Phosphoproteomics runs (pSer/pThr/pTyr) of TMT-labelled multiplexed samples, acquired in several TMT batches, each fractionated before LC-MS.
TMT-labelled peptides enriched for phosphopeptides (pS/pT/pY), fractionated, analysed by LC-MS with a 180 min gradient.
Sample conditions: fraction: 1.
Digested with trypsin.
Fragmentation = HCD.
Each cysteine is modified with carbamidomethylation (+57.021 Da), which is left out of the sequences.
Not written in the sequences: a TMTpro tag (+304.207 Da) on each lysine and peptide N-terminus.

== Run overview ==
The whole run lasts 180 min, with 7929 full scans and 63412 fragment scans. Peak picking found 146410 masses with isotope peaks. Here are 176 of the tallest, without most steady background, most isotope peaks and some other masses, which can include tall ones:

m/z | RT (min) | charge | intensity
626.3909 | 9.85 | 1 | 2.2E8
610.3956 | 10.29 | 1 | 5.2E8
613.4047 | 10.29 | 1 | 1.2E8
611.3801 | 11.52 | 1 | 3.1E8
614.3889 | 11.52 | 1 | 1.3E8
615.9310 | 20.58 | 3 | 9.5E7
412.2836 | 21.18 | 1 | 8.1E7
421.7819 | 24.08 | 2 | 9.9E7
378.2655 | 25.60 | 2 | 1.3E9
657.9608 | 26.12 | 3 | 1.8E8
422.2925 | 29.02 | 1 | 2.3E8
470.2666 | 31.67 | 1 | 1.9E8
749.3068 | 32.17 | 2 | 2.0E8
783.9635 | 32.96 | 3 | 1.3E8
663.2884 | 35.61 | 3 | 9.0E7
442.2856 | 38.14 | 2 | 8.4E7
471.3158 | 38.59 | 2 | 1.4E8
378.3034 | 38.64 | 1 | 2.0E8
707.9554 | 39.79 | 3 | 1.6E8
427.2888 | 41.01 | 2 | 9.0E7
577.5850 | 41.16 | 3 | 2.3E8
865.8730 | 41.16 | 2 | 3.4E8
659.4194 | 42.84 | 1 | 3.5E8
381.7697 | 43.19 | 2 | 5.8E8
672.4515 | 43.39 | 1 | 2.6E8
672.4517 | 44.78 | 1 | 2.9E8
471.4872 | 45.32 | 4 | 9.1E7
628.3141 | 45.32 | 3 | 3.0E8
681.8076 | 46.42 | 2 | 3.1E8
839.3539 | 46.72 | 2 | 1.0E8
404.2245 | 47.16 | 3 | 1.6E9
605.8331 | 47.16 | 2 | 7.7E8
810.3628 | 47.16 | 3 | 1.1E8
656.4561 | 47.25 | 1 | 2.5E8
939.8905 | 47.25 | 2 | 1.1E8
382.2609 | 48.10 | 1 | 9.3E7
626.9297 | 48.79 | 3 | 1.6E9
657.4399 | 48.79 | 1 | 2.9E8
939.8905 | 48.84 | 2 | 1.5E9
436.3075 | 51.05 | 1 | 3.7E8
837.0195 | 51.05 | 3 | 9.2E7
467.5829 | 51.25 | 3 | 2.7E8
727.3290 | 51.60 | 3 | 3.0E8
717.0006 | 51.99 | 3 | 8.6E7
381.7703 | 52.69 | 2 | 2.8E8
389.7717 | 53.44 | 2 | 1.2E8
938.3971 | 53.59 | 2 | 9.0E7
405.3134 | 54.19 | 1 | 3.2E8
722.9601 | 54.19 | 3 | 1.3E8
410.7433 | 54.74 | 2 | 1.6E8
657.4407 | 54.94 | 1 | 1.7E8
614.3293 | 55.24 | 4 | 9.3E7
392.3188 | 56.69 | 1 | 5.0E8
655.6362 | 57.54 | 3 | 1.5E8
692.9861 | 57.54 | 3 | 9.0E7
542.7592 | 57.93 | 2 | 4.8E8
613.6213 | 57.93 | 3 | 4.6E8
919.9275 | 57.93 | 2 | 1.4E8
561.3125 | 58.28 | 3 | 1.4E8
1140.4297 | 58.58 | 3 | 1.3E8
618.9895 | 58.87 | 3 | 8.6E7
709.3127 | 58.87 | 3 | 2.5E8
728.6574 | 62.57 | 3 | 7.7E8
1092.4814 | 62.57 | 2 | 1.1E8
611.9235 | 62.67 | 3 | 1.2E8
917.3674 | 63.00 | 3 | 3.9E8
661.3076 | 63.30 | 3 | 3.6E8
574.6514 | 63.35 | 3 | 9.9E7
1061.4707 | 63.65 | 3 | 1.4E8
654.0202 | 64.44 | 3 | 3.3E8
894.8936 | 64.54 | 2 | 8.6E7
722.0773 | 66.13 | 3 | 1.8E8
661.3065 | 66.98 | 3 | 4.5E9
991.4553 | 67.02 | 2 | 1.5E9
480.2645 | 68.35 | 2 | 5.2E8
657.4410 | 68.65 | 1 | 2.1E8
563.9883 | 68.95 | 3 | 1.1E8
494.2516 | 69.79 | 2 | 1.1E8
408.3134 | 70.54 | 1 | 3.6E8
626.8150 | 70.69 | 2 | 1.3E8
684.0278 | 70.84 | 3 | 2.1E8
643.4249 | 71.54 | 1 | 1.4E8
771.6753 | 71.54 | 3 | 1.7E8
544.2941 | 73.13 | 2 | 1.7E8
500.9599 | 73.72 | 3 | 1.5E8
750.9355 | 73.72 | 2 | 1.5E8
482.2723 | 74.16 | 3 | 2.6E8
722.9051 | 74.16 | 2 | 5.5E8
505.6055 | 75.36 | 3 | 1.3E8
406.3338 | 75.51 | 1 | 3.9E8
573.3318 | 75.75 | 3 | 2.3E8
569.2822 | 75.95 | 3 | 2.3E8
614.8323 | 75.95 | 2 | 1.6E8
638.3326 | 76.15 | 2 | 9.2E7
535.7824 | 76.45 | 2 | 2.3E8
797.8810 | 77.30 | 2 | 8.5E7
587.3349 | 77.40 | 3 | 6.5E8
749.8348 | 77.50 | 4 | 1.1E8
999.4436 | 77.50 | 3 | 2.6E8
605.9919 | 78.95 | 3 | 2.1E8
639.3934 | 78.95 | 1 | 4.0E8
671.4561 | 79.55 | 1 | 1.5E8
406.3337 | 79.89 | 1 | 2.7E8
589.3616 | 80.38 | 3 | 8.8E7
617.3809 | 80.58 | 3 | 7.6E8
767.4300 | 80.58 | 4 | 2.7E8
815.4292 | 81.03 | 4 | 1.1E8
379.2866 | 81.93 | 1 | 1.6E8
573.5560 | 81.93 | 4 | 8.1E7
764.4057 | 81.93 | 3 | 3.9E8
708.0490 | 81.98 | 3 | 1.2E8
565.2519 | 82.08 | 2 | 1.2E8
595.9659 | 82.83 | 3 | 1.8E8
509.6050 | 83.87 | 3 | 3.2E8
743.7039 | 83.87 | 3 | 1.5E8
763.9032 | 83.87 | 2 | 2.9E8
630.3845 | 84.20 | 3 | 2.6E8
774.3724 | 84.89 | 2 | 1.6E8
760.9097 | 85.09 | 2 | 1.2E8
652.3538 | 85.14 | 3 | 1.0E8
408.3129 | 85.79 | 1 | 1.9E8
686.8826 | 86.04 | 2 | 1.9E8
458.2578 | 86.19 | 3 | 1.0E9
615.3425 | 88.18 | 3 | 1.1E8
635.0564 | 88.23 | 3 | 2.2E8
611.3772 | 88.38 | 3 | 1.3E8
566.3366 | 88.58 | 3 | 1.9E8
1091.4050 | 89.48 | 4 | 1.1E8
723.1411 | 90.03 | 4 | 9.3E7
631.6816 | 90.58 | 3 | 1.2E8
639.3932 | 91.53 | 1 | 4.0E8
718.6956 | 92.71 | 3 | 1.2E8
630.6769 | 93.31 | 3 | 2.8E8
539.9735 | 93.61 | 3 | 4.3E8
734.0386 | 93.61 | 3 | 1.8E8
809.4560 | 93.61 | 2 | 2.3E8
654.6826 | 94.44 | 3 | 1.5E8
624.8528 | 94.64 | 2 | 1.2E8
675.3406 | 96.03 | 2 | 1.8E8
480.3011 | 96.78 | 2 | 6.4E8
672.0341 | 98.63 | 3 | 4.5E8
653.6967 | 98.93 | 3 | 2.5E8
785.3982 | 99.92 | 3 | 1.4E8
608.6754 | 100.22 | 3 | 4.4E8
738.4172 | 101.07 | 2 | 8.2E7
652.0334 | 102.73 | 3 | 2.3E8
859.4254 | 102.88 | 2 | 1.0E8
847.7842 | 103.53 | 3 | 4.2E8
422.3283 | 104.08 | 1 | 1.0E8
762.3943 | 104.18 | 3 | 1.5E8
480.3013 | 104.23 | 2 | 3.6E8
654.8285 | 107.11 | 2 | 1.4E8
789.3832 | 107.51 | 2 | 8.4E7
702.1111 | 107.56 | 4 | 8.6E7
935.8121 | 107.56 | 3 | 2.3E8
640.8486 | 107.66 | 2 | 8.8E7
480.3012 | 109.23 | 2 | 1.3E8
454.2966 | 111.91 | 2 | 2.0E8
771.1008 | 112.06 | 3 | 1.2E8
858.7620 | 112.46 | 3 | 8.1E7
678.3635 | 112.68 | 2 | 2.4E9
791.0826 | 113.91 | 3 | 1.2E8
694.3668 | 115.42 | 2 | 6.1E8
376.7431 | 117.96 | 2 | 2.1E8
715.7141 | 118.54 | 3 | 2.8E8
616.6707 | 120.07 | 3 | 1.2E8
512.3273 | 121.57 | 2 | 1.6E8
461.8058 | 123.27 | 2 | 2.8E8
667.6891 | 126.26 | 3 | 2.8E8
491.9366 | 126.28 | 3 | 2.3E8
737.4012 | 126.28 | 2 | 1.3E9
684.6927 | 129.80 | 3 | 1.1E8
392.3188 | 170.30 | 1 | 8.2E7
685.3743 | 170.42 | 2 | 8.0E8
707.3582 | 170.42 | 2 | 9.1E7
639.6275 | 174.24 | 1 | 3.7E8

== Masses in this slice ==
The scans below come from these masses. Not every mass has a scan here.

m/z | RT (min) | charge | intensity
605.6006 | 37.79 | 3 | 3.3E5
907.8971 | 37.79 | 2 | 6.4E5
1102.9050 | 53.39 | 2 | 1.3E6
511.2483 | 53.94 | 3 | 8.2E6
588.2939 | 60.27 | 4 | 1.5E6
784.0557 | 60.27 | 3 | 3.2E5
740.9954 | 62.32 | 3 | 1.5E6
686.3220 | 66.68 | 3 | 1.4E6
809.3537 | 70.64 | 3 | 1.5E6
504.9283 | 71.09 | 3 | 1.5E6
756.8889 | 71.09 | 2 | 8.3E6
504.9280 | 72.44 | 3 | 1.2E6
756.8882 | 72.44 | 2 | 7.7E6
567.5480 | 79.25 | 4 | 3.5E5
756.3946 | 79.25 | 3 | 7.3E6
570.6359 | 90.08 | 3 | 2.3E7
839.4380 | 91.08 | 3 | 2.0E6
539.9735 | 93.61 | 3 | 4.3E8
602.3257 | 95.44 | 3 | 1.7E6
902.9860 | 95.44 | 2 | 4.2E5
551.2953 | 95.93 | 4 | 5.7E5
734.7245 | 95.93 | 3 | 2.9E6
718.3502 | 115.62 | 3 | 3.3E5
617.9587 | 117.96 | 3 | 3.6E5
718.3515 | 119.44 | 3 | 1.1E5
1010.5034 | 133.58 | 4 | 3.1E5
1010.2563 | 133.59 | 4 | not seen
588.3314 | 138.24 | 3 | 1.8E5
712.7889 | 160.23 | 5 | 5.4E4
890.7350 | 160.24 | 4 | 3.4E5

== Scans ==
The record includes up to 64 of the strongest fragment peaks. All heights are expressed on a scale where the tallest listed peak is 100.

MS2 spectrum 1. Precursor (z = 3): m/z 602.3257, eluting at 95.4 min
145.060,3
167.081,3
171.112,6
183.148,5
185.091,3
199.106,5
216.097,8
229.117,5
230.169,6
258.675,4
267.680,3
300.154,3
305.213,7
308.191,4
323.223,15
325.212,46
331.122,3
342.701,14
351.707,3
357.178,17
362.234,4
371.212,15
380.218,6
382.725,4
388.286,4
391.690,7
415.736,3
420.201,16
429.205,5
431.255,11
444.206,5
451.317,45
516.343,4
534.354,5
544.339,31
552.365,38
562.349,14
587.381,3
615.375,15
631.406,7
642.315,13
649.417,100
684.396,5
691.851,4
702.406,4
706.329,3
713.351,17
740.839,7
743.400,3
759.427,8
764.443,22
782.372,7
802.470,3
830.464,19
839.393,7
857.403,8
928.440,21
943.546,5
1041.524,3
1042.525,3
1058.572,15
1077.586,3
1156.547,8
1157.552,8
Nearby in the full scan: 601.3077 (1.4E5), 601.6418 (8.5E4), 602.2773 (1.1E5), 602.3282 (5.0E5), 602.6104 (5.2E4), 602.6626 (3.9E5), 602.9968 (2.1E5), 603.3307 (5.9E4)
Top candidate: GS(+79.97)LASGALDPTK
ID confidence: firm, 99%
Fragment annotation:
145.060: internal SG
171.112: internal PT-CO
199.106: internal PT
216.097: internal ASG
229.117: internal LD
267.680: y2-H2O++
300.154: internal ALD
305.213: cleaved tag
325.212: y3++
362.234: b1+
382.725: y4++
431.255: b2-H3PO4+
451.317: y1+
534.354: y2-H2O+
544.339: b3-H3PO4+
552.365: y2+
615.375: b4-H3PO4+
631.406: y3-H2O+
642.315: b3+
649.417: y3+
702.406: b5-H3PO4+
713.351: b4+
759.427: b6-H3PO4+
764.443: y4+
782.372: b5-H2O+
830.464: b7-H3PO4+
839.393: b6-H2O+
857.403: b6+
928.440: b7+
943.546: b8-H3PO4+
1041.524: b8+
1042.525: b8+ isotope
1058.572: b9-H3PO4+
1156.547: b9+
1157.552: b9+ isotope

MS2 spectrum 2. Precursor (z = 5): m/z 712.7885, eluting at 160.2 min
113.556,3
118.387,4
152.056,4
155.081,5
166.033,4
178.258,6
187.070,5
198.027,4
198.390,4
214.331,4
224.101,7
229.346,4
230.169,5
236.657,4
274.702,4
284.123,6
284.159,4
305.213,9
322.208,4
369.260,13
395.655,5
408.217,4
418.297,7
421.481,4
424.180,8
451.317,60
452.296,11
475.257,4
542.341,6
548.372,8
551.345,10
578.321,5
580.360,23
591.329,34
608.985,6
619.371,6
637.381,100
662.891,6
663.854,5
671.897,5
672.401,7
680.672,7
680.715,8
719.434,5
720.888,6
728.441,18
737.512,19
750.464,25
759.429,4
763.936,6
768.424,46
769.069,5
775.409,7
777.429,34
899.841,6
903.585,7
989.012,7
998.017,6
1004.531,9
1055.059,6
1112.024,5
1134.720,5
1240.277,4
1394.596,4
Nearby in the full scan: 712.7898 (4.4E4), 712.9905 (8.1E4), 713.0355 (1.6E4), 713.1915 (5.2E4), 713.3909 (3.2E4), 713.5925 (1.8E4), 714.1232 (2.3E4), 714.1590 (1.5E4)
Top candidate: KPS(+79.97)PTPGSLPGEGTLQSLTCLIGEK
ID confidence: good, 85%
Competing matches: anything else [speculative, 15%]
Fragment annotation:
155.081: internal PG
187.070: internal GE
284.123: internal PGE
305.213: cleaved tag
369.260: b1++
451.317: y1+
452.296: b3-H3PO4++
551.345: b5-H3PO4++
580.360: y2+
591.329: b5-H2O++
619.371: y3-H2O+
637.381: y3+
671.897: b8-H3PO4++
672.401: b8-H3PO4++ isotope
720.888: b8++
728.441: b9-H3PO4++
737.512: b1+
750.464: y4+
768.424: b9-H2O++
777.429: b9++
903.585: b3-H3PO4+
989.012: b14-H2O++
998.017: b14++

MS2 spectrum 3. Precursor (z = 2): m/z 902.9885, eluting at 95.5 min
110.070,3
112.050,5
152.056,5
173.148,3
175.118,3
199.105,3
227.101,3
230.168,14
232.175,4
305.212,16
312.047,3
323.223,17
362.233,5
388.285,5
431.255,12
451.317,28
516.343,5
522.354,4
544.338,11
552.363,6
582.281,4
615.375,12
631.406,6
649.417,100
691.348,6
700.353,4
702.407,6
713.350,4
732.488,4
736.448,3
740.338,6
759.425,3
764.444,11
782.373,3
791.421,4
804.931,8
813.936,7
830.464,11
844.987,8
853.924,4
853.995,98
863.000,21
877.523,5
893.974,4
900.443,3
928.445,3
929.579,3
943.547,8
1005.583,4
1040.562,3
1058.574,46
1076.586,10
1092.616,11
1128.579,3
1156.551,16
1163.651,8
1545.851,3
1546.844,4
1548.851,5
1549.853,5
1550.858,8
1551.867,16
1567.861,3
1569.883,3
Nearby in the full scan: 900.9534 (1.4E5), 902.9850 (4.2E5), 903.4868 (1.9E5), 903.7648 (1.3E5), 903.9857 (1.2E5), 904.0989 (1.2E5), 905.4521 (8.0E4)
The same neutral mass as scan 1, at another charge and at about the same time. The peaks in common include that scan's b1+, b4+, b7+, b9+, y1+, y2+, y3+ and y4+.
Top candidate: GS(+79.97)LASGALDPTK
ID confidence: firm, 99%
Fragment annotation:
199.105: internal PT
305.212: cleaved tag
362.233: b1+
431.255: b2-H3PO4+
451.317: y1+
544.338: b3-H3PO4+
552.363: y2+
615.375: b4-H3PO4+
631.406: y3-H2O+
649.417: y3+
702.407: b5-H3PO4+
713.350: b4+
759.425: b6-H3PO4+
764.444: y4+
782.373: b5-H2O+
830.464: b7-H3PO4+
853.995: prec-H3PO4++
877.523: y5+
893.974: prec-H2O++
900.443: a7+
928.445: b7+
943.547: b8-H3PO4+
1005.583: y7+
1058.574: b9-H3PO4+
1092.616: y8+
1156.551: b9+
1163.651: y9+

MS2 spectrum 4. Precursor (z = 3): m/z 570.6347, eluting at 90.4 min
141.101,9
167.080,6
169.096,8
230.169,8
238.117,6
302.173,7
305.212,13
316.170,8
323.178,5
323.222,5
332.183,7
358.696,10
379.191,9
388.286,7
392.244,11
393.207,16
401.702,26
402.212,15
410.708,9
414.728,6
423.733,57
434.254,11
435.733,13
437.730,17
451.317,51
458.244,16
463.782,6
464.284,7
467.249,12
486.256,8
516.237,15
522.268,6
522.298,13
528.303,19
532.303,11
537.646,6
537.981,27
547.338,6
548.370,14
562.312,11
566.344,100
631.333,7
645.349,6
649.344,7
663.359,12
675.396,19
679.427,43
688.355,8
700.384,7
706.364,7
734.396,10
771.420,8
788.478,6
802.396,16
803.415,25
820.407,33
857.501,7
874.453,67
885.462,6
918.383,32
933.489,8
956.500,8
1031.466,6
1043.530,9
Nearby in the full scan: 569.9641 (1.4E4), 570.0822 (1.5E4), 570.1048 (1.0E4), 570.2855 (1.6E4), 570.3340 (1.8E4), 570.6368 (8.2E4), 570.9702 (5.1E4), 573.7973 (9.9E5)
Top candidate: none found

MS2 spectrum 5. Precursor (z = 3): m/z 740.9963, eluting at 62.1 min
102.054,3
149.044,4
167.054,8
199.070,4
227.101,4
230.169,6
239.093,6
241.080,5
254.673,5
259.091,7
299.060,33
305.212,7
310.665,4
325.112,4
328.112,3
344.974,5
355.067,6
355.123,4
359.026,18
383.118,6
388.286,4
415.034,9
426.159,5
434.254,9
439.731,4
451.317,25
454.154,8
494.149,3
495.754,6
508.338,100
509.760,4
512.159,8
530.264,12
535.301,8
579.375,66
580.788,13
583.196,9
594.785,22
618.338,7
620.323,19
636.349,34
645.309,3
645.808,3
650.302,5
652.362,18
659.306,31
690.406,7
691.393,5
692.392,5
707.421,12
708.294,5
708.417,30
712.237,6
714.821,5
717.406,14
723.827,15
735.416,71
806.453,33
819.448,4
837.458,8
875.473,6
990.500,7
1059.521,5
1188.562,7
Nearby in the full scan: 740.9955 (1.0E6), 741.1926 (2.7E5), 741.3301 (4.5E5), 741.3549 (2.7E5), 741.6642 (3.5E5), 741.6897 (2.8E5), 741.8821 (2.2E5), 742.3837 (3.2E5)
Top candidate: ETTVAS(+79.97)DS(+79.97)EEEAGK
ID confidence: firm, 98%
Fragment annotation:
102.054: imm(E)
241.080: internal EE-H2O
254.673: y2++
259.091: internal EE
305.212: cleaved tag
434.254: b1+
451.317: y1+
508.338: y2+
535.301: b2+
579.375: y3+
618.338: b3-H2O+
636.349: b3+
690.406: y4-H2O+
691.393: y4-NH3+
707.421: a4+
708.417: y4+
717.406: b4-H2O+
735.416: b4+
806.453: b5+
819.448: y5-H2O+
837.458: y5+
875.473: b6-H3PO4+
990.500: b7-H3PO4+

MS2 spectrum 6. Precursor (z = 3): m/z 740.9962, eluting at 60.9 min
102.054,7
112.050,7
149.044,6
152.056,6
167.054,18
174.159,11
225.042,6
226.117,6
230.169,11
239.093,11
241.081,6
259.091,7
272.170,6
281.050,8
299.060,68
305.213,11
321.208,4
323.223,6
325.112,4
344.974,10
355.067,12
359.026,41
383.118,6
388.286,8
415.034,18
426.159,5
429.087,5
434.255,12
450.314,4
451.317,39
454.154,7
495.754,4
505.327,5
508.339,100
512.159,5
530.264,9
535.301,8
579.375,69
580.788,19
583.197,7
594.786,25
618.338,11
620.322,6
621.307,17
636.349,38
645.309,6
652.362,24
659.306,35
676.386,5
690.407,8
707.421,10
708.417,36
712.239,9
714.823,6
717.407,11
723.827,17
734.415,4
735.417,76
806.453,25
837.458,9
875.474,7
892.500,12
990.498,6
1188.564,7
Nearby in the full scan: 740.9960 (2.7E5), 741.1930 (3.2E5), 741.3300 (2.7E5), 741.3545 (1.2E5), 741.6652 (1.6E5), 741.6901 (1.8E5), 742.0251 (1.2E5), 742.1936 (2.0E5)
Same precursor as scan 5. The peaks in common include that scan's b3+, b4+, b5+, y1+, y2+, y3+, y4+ and y5+.
Top candidate: ETTVAS(+79.97)DS(+79.97)EEEAGK
ID confidence: firm, 98%
Fragment annotation:
102.054: imm(E)
241.081: internal EE-H2O
259.091: internal EE
305.213: cleaved tag
434.255: b1+
451.317: y1+
508.339: y2+
535.301: b2+
579.375: y3+
618.338: b3-H2O+
636.349: b3+
690.407: y4-H2O+
707.421: a4+
708.417: y4+
717.407: b4-H2O+
735.417: b4+
806.453: b5+
837.458: y5+
875.474: b6-H3PO4+
990.498: b7-H3PO4+

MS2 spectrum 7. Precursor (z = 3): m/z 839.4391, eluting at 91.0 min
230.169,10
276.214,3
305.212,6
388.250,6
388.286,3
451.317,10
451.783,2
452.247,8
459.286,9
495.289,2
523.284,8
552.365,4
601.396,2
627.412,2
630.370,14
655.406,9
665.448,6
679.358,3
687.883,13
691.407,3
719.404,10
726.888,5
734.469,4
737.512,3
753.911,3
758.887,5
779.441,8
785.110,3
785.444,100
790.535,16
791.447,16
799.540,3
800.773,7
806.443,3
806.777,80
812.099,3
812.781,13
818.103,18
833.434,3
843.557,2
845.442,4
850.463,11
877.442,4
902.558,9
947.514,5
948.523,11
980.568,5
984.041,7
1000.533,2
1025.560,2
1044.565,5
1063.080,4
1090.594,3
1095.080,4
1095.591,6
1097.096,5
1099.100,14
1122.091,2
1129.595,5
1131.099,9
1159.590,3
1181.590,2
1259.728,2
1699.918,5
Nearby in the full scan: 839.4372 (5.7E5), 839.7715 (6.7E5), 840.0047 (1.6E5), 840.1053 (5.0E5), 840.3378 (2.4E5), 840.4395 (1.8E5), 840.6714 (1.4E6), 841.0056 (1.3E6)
Top candidate: M(+15.99)APVPLDDSNRPAS(+79.97)LTK
ID confidence: firm, 99%
Fragment annotation:
305.212: cleaved tag
451.317: y1+
451.783: y6-H3PO4++
452.247: b1+
459.286: b2-CH4SO+
495.289: a2+
523.284: b2+
552.365: y2+
630.370: y9-H3PO4++
655.406: b4-CH4SO+
665.448: y3+
679.358: y9++
687.883: y10-H3PO4++
691.407: a4+
719.404: b4+
734.469: y4-H3PO4+
758.887: b11++
806.777: prec-H3PO4+++
818.103: prec-CH4SO+++
833.434: prec-H2O+++
850.463: y13-H3PO4++
877.442: b14-H3PO4++
902.558: y6-H3PO4+
948.523: y15-H3PO4++
980.568: b7-CH4SO+
984.041: y16-H3PO4++
1000.533: y6+
1044.565: b7+
1095.591: b8-CH4SO+
1159.590: b8+
1259.728: y9-H3PO4+
1699.918: y13-H3PO4+

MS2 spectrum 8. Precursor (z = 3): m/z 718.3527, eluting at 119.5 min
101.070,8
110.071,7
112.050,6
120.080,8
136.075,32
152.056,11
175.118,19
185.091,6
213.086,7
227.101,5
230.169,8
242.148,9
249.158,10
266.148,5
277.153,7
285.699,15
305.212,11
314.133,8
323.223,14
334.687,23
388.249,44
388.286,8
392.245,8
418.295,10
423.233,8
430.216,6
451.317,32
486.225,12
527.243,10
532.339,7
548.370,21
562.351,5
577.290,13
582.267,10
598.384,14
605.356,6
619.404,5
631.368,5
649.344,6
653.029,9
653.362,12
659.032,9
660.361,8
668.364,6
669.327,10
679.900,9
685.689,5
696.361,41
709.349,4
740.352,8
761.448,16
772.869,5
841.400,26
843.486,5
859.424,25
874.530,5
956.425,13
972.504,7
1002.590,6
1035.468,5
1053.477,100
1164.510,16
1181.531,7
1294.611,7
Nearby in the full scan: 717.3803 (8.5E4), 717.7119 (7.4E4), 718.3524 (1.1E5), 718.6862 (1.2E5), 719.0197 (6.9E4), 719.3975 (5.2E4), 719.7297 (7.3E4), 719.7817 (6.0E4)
Top candidate: T(+79.97)PIYLQPDTYSSLDR
ID confidence: firm, 99%
Fragment annotation:
101.070: imm(Q)
136.075: imm(Y)
175.118: y1+
185.091: internal PD-CO
213.086: internal PD
242.148: internal LQ
249.158: internal IY-CO
277.153: internal IY
305.212: cleaved tag
314.133: internal PDT
486.225: b1+
527.243: y9++
577.290: y5+
582.267: y10-H2O++
598.384: b3-H3PO4+
668.364: a3+
685.689: prec-H3PO4+++
696.361: b3+
740.352: y6+
761.448: b4-H3PO4+
841.400: y7+
859.424: b4+
874.530: b5-H3PO4+
956.425: y8+
972.504: b5+
1002.590: b6-H3PO4+
1035.468: y9-H2O+
1053.477: y9+
1164.510: y10-NH3+
1181.531: y10+
1294.611: y11+

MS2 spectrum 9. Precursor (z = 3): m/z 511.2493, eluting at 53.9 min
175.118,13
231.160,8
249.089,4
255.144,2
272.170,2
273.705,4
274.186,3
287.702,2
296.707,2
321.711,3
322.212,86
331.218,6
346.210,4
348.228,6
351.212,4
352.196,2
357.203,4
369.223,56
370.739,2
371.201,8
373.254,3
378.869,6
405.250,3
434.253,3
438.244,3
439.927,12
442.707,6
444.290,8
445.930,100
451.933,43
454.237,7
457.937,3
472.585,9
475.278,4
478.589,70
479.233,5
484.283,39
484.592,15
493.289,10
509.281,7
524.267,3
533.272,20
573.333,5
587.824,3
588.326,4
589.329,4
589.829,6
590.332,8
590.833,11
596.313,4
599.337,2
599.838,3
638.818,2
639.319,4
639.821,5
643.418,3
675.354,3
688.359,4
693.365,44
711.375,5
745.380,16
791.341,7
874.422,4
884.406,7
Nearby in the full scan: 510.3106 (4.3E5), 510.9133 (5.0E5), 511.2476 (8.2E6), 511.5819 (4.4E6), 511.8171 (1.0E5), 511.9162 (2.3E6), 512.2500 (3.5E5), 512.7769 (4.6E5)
Top candidate: RLS(+79.97)PSAS(+79.97)PPR
ID confidence: fair, 70%
Competing matches: RLS(+79.97)PS(+79.97)ASPPR [speculative, 30%]
The doubt is over which residue is modified.
Fragment annotation for the first candidate:
175.118: y1+
231.160: b1++
255.144: y2-NH3+
272.170: y2+
287.702: b2++
322.212: b3-H3PO4++
351.212: y3-H2O+
352.196: y3-NH3+
369.223: y3+
370.739: b4-H3PO4++
371.201: b3++
438.244: y4-H3PO4+
454.237: b5-H2O++
478.589: prec-H3PO4+++
509.281: y5-H3PO4+
533.272: b7-H3PO4++
596.313: y6-H3PO4+
643.418: b3-H3PO4+
693.365: y7-H3PO4+
791.341: y7+

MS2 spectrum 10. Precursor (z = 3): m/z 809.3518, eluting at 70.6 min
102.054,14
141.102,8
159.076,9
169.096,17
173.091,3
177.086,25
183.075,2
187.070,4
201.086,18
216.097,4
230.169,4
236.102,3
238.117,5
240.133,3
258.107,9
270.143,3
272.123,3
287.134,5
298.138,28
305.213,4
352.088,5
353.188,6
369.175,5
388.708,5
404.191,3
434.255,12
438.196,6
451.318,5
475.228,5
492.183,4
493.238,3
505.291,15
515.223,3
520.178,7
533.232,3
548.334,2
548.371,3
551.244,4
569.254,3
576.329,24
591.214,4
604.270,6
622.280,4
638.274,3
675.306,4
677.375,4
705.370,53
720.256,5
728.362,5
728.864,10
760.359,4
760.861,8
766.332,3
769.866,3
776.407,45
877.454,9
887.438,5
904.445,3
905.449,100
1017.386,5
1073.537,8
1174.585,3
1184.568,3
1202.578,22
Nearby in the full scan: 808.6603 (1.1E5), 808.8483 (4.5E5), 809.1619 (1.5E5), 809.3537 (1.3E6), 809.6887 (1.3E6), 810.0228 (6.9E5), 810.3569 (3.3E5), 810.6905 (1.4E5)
Top candidate: EAAEAEPAEPSS(+79.97)PAAEAEGASA
ID confidence: fair, 70%
Competing matches: EAAEAEPAEPS(+79.97)SPAAEAEGASA [speculative, 15%]
The doubt is over which residue is modified.
Fragment annotation for the first candidate:
102.054: imm(E)
141.102: internal PA-CO
159.076: y2-H2O+
169.096: internal PA
173.091: internal AE-CO
177.086: y2+
183.075: internal AE-H2O
187.070: internal EG
201.086: internal AE
216.097: internal GAS
240.133: internal PAA
258.107: internal AEG
272.123: internal AAE
287.134: y4-H2O+
298.138: internal AEP
305.213: cleaved tag
352.088: internal PSS(+79.97)
369.175: internal AEPA
434.255: b1+
505.291: b2+
520.178: internal PSS(+79.97)PA
548.334: a3+
569.254: internal PAAEAE
576.329: b3+
591.214: internal PSS(+79.97)PAA
677.375: a4+
705.370: b4+
776.407: b5+
877.454: a6+
887.438: b6-H2O+
905.449: b6+
1073.537: b8+
1174.585: a9+
1184.568: b9-H2O+
1202.578: b9+

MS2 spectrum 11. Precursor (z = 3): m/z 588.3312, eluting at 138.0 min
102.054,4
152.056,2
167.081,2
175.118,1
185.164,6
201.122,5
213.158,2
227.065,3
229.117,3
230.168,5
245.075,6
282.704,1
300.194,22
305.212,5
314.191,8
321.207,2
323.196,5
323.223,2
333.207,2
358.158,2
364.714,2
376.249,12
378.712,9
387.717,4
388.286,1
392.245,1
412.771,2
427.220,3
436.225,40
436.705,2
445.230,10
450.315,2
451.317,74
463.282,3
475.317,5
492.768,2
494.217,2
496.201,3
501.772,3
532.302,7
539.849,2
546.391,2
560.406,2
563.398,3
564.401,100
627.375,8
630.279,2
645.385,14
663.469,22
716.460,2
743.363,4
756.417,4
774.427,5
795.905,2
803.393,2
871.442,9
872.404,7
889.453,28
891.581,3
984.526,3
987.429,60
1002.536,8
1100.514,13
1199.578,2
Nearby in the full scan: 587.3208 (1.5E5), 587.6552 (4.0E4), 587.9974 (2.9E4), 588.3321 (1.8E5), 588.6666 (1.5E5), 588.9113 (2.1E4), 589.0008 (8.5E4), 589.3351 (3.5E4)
Top candidate: ASS(+79.97)LEDLVLK
ID confidence: good, 95%
Fragment annotation:
102.054: imm(E)
185.164: internal LV-CO
201.122: internal DL-CO
213.158: internal LV
227.065: internal ED-H2O
229.117: internal DL
245.075: internal ED
282.704: y2++
305.212: cleaved tag
358.158: internal LED
376.249: b1+
451.317: y1+
463.282: b2+
532.302: b3-H3PO4+
546.391: y2-H2O+
564.401: y2+
630.279: b3+
645.385: b4-H3PO4+
663.469: y3+
743.363: b4+
774.427: b5-H3PO4+
872.404: b5+
889.453: b6-H3PO4+
891.581: y5+
987.429: b6+
1002.536: b7-H3PO4+
1100.514: b7+
1199.578: b8+

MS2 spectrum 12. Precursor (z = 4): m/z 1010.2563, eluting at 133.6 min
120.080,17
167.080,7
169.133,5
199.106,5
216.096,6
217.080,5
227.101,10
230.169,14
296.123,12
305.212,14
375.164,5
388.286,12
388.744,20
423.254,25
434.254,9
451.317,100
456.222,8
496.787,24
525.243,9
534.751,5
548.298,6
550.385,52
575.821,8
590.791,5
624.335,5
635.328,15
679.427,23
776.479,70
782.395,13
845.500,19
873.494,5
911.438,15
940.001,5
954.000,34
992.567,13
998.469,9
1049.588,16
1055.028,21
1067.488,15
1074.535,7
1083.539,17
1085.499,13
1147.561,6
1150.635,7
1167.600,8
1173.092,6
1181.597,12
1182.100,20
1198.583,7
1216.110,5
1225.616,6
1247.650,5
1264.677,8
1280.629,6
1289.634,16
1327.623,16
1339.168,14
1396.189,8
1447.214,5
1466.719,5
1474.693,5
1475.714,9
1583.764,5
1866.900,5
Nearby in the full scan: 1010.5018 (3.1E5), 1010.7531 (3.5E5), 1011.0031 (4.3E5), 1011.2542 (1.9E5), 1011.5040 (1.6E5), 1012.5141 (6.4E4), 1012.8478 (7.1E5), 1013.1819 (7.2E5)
Top candidate: ENSFESSLEFKNSGPVSEVNTGFS(+79.97)PEVK
ID confidence: firm, 99%
Fragment annotation:
120.080: imm(F)
199.106: internal PE-CO
216.096: internal NT
217.080: internal ES
227.101: internal PE
305.212: cleaved tag
388.744: y4++
423.254: y5-H3PO4++
434.254: b1+
451.317: y1+
496.787: y6-H3PO4++
548.298: b2+
550.385: y2+
575.821: y8-H3PO4++
635.328: b3+
679.427: y3+
776.479: y4+
782.395: b4+
845.500: y5-H3PO4+
911.438: b5+
954.000: b11++
992.567: y6-H3PO4+
998.469: b6+
1049.588: y7-H3PO4+
1067.488: b7-H2O+
1074.535: b14-NH3++
1085.499: b7+
1147.561: y7+
1150.635: y8-H3PO4+
1198.583: b8+
1216.110: b17-NH3++
1264.677: y9-H3PO4+
1280.629: b18-NH3++
1327.623: b9+
1474.693: b10+

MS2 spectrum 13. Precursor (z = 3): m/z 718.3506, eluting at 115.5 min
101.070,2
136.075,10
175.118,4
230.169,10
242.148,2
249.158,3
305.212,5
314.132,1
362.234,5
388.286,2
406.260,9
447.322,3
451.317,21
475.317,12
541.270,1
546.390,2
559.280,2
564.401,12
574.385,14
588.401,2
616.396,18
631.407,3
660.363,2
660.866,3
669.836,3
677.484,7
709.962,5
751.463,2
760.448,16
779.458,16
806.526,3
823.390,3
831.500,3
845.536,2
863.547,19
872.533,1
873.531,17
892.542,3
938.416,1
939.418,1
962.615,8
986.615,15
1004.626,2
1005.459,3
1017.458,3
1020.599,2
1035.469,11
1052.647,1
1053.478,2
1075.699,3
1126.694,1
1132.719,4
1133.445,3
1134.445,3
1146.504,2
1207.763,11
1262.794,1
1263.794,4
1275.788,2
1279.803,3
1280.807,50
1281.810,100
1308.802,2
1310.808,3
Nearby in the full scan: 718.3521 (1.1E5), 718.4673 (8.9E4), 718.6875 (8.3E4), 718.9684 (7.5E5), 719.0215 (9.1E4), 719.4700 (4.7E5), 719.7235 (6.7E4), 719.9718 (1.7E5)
Top candidate: TPIYLQPDTYS(+79.97)SLDR
ID confidence: tentative, 50%
Competing matches: TPIYLQPDTYSS(+79.97)LDR [tentative, 40%]; TPIYLQPDT(+79.97)YSSLDR [speculative, 10%]
The doubt is over which residue is modified.
Fragment annotation for the first candidate:
101.070: imm(Q)
136.075: imm(Y)
175.118: y1+
305.212: cleaved tag
406.260: b1+
475.317: a2+
559.280: y5-H3PO4+
588.401: a3+
616.396: b3+
751.463: a4+
779.458: b4+
823.390: y7-H3PO4+
892.542: b5+
938.416: y8-H3PO4+
939.418: y8-H3PO4+ isotope
1020.599: b6+
1035.469: y9-H3PO4+
1133.445: y9+
1134.445: y9+ isotope

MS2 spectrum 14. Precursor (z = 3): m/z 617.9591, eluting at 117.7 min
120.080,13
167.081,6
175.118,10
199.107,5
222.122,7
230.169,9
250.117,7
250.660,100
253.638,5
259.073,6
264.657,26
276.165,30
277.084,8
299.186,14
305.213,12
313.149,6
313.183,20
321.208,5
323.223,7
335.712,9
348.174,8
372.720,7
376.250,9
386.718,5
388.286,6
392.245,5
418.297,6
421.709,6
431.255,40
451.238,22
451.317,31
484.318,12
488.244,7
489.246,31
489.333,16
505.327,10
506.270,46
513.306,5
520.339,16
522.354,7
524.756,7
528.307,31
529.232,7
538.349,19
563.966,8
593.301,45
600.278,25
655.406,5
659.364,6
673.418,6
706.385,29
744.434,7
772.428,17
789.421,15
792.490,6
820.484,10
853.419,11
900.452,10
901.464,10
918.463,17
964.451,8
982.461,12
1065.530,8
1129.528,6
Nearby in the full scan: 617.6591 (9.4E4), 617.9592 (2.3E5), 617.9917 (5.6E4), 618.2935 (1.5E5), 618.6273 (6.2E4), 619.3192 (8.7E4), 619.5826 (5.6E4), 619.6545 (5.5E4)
Top candidate: GS(+79.97)PPFEM(+15.99)LSPSFR
ID confidence: good, 95%
Fragment annotation:
120.080: imm(F)
175.118: y1+
253.638: y4++
305.213: cleaved tag
431.255: b2-H3PO4+
489.246: y4-NH3+
506.270: y4+
528.307: b3-H3PO4+
529.232: b2+
593.301: y5+
706.385: y6+
772.428: b5-H3PO4+
789.421: y7-CH4SO+
853.419: y7+
901.464: b6-H3PO4+
918.463: y8-CH4SO+
964.451: y8-H2O+
982.461: y8+
1065.530: y9-CH4SO+
1129.528: y9+

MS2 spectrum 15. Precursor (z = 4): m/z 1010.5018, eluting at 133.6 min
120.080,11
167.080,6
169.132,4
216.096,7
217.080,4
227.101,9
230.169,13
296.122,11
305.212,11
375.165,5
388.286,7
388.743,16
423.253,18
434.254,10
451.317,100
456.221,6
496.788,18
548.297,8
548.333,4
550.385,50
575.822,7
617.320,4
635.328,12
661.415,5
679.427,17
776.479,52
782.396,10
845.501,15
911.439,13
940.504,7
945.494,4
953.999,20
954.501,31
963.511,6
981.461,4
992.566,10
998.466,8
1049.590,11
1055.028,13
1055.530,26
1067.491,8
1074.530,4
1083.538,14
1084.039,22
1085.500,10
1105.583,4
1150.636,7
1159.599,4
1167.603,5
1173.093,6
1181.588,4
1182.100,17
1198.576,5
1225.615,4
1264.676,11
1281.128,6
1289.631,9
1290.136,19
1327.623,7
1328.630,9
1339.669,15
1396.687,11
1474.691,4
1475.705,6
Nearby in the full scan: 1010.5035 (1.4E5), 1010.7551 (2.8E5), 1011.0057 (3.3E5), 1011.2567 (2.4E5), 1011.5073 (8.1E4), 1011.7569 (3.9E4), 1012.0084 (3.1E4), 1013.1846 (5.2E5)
Top candidate: ENSFESSLEFKNSGPVSEVNTGFS(+79.97)PEVK selected as M+1
ID confidence: good, 90%
Fragment annotation:
120.080: imm(F)
216.096: internal NT
217.080: internal ES
227.101: internal PE
305.212: cleaved tag
388.743: y4++
423.253: y5-H3PO4++
434.254: b1+
451.317: y1+
496.788: y6-H3PO4++
548.297: b2+
550.385: y2+
575.822: y8-H3PO4++
617.320: b3-H2O+
635.328: b3+
661.415: y3-H2O+
679.427: y3+
776.479: y4+
782.396: b4+
845.501: y5-H3PO4+
911.439: b5+
945.494: b11-NH3++
953.999: b11++
954.501: b11++ isotope
992.566: y6-H3PO4+
998.466: b6+
1049.590: y7-H3PO4+
1067.491: b7-H2O+
1074.530: b14-NH3++
1085.500: b7+
1150.636: y8-H3PO4+
1198.576: b8+
1264.676: y9-H3PO4+
1327.623: b9+
1328.630: b9+ isotope
1474.691: b10+
1475.705: b10+ isotope

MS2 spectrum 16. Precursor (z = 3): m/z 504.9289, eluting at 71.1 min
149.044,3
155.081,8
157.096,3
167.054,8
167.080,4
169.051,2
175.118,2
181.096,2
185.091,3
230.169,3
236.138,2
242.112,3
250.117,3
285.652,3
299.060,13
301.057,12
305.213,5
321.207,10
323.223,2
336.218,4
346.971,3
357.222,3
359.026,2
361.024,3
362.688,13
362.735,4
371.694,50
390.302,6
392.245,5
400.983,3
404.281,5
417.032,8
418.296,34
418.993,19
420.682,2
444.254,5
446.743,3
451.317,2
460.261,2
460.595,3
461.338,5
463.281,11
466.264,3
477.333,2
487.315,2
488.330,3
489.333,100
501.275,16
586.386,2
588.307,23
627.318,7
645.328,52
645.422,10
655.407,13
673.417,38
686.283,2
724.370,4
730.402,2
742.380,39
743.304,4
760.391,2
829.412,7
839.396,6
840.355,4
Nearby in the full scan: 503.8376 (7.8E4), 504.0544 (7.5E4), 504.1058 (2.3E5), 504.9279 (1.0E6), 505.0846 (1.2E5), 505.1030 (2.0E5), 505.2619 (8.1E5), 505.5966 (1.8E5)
Top candidate: LAPSPGSGSLS(+79.97)R
ID confidence: fair, 65%
Competing matches: LAPSPGSGS(+79.97)LSR [speculative, 30%]
The doubt is over which residue is modified.
Fragment annotation for the first candidate:
155.081: internal PG
157.096: internal PS-CO
167.080: internal PS-H2O
175.118: y1+
185.091: internal PS
242.112: internal SPG
305.213: cleaved tag
357.222: y3-H3PO4+
371.694: y8-H3PO4++
390.302: a1+
418.296: b1+
420.682: y8++
444.254: y4-H3PO4+
461.338: a2+
489.333: b2+
501.275: y5-H3PO4+
586.386: b3+
588.307: y6-H3PO4+
645.328: y7-H3PO4+
645.422: a4+
655.407: b4-H2O+
673.417: b4+
686.283: y6+
742.380: y8-H3PO4+
743.304: y7+
829.412: y9-H3PO4+
840.355: y8+

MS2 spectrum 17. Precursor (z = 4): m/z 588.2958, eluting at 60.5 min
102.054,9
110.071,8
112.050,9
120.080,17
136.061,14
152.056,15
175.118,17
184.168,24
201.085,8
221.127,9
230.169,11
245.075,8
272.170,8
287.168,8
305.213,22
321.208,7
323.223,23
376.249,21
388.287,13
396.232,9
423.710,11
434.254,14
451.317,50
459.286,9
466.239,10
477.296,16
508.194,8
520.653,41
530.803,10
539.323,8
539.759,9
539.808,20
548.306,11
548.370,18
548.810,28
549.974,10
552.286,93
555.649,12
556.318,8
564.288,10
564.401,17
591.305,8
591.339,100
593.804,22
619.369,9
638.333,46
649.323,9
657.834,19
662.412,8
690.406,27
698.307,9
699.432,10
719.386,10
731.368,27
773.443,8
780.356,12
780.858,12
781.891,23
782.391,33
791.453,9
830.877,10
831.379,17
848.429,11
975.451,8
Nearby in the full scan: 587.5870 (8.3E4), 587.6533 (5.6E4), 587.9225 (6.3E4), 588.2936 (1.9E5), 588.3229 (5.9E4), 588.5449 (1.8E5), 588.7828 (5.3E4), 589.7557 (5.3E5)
Top candidate: ATNVTFQT(+79.97)PPRDPQTHR
ID confidence: firm, 99%
Fragment annotation:
110.071: imm(H)
120.080: imm(F)
175.118: y1+
305.213: cleaved tag
376.249: b1+
459.286: b2-H2O+
466.239: internal PPRD
477.296: b2+
552.286: y9++
591.339: b3+
593.804: y10-H3PO4++
638.333: y5+
657.834: y11-H3PO4++
662.412: a4+
690.406: b4+
698.307: y11-NH3++
731.368: y12-H3PO4++
773.443: b5-H2O+
780.356: y12++
780.858: y12++ isotope
781.891: y13-H3PO4++
782.391: y13-H3PO4++ isotope
791.453: b5+
830.877: y13++
831.379: y13++ isotope

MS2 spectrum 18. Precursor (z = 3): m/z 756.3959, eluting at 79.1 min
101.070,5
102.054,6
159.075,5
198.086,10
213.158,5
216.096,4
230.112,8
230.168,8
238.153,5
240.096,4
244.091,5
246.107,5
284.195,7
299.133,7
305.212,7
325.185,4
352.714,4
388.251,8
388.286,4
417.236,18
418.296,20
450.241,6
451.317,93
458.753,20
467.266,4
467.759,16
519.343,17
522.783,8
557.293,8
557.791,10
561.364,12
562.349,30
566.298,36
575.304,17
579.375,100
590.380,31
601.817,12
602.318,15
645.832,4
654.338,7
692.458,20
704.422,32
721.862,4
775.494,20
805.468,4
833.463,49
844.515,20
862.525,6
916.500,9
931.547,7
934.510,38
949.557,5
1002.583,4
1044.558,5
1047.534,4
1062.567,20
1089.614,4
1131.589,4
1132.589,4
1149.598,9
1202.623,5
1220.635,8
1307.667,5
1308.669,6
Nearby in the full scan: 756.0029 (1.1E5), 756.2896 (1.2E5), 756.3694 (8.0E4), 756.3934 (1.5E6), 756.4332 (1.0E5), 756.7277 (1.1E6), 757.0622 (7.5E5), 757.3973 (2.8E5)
Top candidate: LTANETQSASST(+79.97)LQK
ID confidence: good, 95%
Competing matches: LTANETQSASS(+79.97)TLQK [speculative, 5%]
The doubt is over which residue is modified.
Fragment annotation for the first candidate:
101.070: imm(Q)
102.054: imm(E)
159.075: internal SA
198.086: internal QS-H2O
216.096: internal QS
230.112: internal TQ
244.091: internal NE
246.107: internal SAS
305.212: cleaved tag
388.251: y4-H3PO4++
418.296: b1+
451.317: y1+
519.343: b2+
561.364: y2-H2O+
562.349: y2-NH3+
579.375: y2+
590.380: b3+
692.458: y3+
704.422: b4+
775.494: y4-H3PO4+
805.468: a5+
833.463: b5+
862.525: y5-H3PO4+
916.500: b6-H2O+
934.510: b6+
949.557: y6-H3PO4+
1044.558: b7-H2O+
1047.534: y6+
1062.567: b7+
1131.589: b8-H2O+
1132.589: b8-H2O+ isotope
1149.598: b8+
1202.623: b9-H2O+
1220.635: b9+
1307.667: b10+
1308.669: b10+ isotope

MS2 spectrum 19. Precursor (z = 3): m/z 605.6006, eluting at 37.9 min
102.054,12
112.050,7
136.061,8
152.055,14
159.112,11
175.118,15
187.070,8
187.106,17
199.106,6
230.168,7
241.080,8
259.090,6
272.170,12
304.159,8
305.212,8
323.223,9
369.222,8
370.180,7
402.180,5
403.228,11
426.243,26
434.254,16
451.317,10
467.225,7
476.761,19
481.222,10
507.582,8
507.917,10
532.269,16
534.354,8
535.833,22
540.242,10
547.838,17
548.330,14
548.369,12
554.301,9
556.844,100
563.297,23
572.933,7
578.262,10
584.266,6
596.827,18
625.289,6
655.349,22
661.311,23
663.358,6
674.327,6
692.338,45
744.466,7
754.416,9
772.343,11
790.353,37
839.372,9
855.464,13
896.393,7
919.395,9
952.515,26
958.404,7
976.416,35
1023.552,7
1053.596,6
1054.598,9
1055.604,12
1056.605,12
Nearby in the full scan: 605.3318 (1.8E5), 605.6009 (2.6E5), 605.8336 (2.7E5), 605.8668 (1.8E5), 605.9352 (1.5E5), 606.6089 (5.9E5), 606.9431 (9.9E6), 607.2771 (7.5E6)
Top candidate: EEEM(+15.99)GEEEEVER
ID confidence: firm, 99%
Fragment annotation:
102.054: imm(E)
175.118: y1+
304.159: y2+
305.212: cleaved tag
403.228: y3+
434.254: b1+
532.269: y4+
563.297: b2+
584.266: prec-CH4SO+++
661.311: y5+
674.327: b3-H2O+
692.338: b3+
772.343: y6-H2O+
790.353: y6+
839.372: b4+
896.393: b5+
919.395: y7+
958.404: y8-H2O+
976.416: y8+

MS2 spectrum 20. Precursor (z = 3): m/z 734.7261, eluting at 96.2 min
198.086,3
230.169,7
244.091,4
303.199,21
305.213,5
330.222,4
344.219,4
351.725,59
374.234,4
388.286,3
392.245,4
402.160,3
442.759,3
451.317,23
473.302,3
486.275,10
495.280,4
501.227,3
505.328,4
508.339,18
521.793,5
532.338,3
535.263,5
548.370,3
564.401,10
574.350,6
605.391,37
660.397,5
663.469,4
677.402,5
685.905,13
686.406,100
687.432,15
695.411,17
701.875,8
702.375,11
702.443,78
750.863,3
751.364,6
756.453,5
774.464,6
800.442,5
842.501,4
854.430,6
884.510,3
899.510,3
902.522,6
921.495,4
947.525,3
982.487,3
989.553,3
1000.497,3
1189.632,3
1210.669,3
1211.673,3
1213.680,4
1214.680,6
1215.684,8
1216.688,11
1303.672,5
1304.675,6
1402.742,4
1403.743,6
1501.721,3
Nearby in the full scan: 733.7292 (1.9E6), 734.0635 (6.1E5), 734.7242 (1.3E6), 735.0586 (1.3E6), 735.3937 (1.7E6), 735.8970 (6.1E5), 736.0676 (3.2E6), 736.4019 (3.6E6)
Top candidate: SIS(+79.97)LSQSAENVPPGK
ID confidence: firm, 98%
Fragment annotation:
244.091: internal EN
303.199: y3++
305.213: cleaved tag
351.725: y4++
392.245: b1+
402.160: internal SAEN
451.317: y1+
505.328: b2+
508.339: y2+
574.350: b3-H3PO4+
605.391: y3+
687.432: b4-H3PO4+
702.443: y4+
774.464: b5-H3PO4+
854.430: b5-H2O+
902.522: b6-H3PO4+
982.487: b6-H2O+
989.553: b7-H3PO4+
1000.497: b6+
1189.632: b9-H3PO4+
1303.672: b10-H3PO4+
1304.675: b10-H3PO4+ isotope
1402.742: b11-H3PO4+

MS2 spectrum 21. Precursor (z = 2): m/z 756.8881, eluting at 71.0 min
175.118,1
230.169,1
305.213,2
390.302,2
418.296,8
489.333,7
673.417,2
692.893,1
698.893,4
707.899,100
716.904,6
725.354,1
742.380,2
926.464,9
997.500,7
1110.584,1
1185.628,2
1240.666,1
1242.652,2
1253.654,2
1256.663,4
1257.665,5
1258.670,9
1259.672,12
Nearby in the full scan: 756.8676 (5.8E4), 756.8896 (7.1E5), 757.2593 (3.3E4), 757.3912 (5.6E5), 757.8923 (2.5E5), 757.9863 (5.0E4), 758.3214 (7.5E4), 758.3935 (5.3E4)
Top candidate: LAPSPGS(+79.97)GSLSR
ID confidence: speculative, 25%
Competing matches: LAPSPGSGS(+79.97)LSR [speculative, 25%]; LAPSPGSGSLS(+79.97)R [speculative, 20%]; anything else [speculative, 30%]
The doubt is over which residue is modified.
Fragment annotation for the first candidate:
175.118: y1+
305.213: cleaved tag
390.302: a1+
418.296: b1+
489.333: b2+
673.417: b4+
707.899: prec-H3PO4++
742.380: y8-H3PO4+
926.464: y10-H3PO4+
997.500: y11-H3PO4+
1240.666: b11-H3PO4+

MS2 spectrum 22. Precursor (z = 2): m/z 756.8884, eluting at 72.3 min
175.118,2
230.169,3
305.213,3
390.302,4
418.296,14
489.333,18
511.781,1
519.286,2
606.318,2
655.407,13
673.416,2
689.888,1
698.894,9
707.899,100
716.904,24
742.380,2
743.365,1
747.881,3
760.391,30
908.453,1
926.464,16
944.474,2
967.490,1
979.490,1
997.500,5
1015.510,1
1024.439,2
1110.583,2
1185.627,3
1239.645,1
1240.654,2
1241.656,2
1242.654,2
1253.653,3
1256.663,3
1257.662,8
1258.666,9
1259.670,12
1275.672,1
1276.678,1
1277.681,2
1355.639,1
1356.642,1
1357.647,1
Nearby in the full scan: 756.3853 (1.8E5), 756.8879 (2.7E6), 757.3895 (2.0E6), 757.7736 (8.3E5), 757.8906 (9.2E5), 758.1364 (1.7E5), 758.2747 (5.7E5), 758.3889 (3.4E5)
Top candidate: LAPS(+79.97)PGSGSLSR
ID confidence: firm, 99%
Fragment annotation:
175.118: y1+
305.213: cleaved tag
390.302: a1+
418.296: b1+
489.333: b2+
519.286: y5+
606.318: y6+
655.407: b4-H3PO4+
707.899: prec-H3PO4++
742.380: y8-H2O+
743.365: y8-NH3+
747.881: prec-H2O++
760.391: y8+
926.464: y10-H3PO4+
997.500: y11-H3PO4+
1024.439: y10+

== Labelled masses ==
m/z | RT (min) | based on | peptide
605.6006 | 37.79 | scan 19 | EEEM(+15.99)GEEEEVER
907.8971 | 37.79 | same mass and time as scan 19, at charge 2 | EEEM(+15.99)GEEEEVER
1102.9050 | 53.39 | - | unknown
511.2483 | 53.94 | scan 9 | RLS(+79.97)PSAS(+79.97)PPR (site uncertain)
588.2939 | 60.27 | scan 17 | ATNVTFQT(+79.97)PPRDPQTHR
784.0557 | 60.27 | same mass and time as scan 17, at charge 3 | ATNVTFQT(+79.97)PPRDPQTHR
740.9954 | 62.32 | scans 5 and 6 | ETTVAS(+79.97)DS(+79.97)EEEAGK
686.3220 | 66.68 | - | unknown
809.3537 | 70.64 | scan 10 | EAAEAEPAEPSS(+79.97)PAAEAEGASA (site uncertain)
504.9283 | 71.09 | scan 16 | LAPSPGSGSLS(+79.97)R (site uncertain)
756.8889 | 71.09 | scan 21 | LAPSPGS(+79.97)GSLSR (only a guess)
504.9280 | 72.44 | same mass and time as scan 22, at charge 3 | LAPS(+79.97)PGSGSLSR
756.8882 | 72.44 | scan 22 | LAPS(+79.97)PGSGSLSR
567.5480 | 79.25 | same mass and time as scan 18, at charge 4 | LTANETQSASST(+79.97)LQK (site uncertain)
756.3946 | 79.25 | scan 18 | LTANETQSASST(+79.97)LQK (site uncertain)
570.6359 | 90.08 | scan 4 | unknown
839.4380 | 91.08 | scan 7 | M(+15.99)APVPLDDSNRPAS(+79.97)LTK
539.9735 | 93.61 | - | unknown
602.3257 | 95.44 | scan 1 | GS(+79.97)LASGALDPTK
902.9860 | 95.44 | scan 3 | GS(+79.97)LASGALDPTK
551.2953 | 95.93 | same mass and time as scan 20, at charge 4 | SIS(+79.97)LSQSAENVPPGK
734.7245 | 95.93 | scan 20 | SIS(+79.97)LSQSAENVPPGK
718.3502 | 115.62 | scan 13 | TPIYLQPDTYS(+79.97)SLDR (site uncertain)
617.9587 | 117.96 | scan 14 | GS(+79.97)PPFEM(+15.99)LSPSFR
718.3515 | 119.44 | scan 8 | T(+79.97)PIYLQPDTYSSLDR
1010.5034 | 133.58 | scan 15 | ENSFESSLEFKNSGPVSEVNTGFS(+79.97)PEVK selected as M+1
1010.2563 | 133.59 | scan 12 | ENSFESSLEFKNSGPVSEVNTGFS(+79.97)PEVK
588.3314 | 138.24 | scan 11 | ASS(+79.97)LEDLVLK
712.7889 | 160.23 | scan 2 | KPS(+79.97)PTPGSLPGEGTLQSLTCLIGEK
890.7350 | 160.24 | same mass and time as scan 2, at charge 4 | KPS(+79.97)PTPGSLPGEGTLQSLTCLIGEK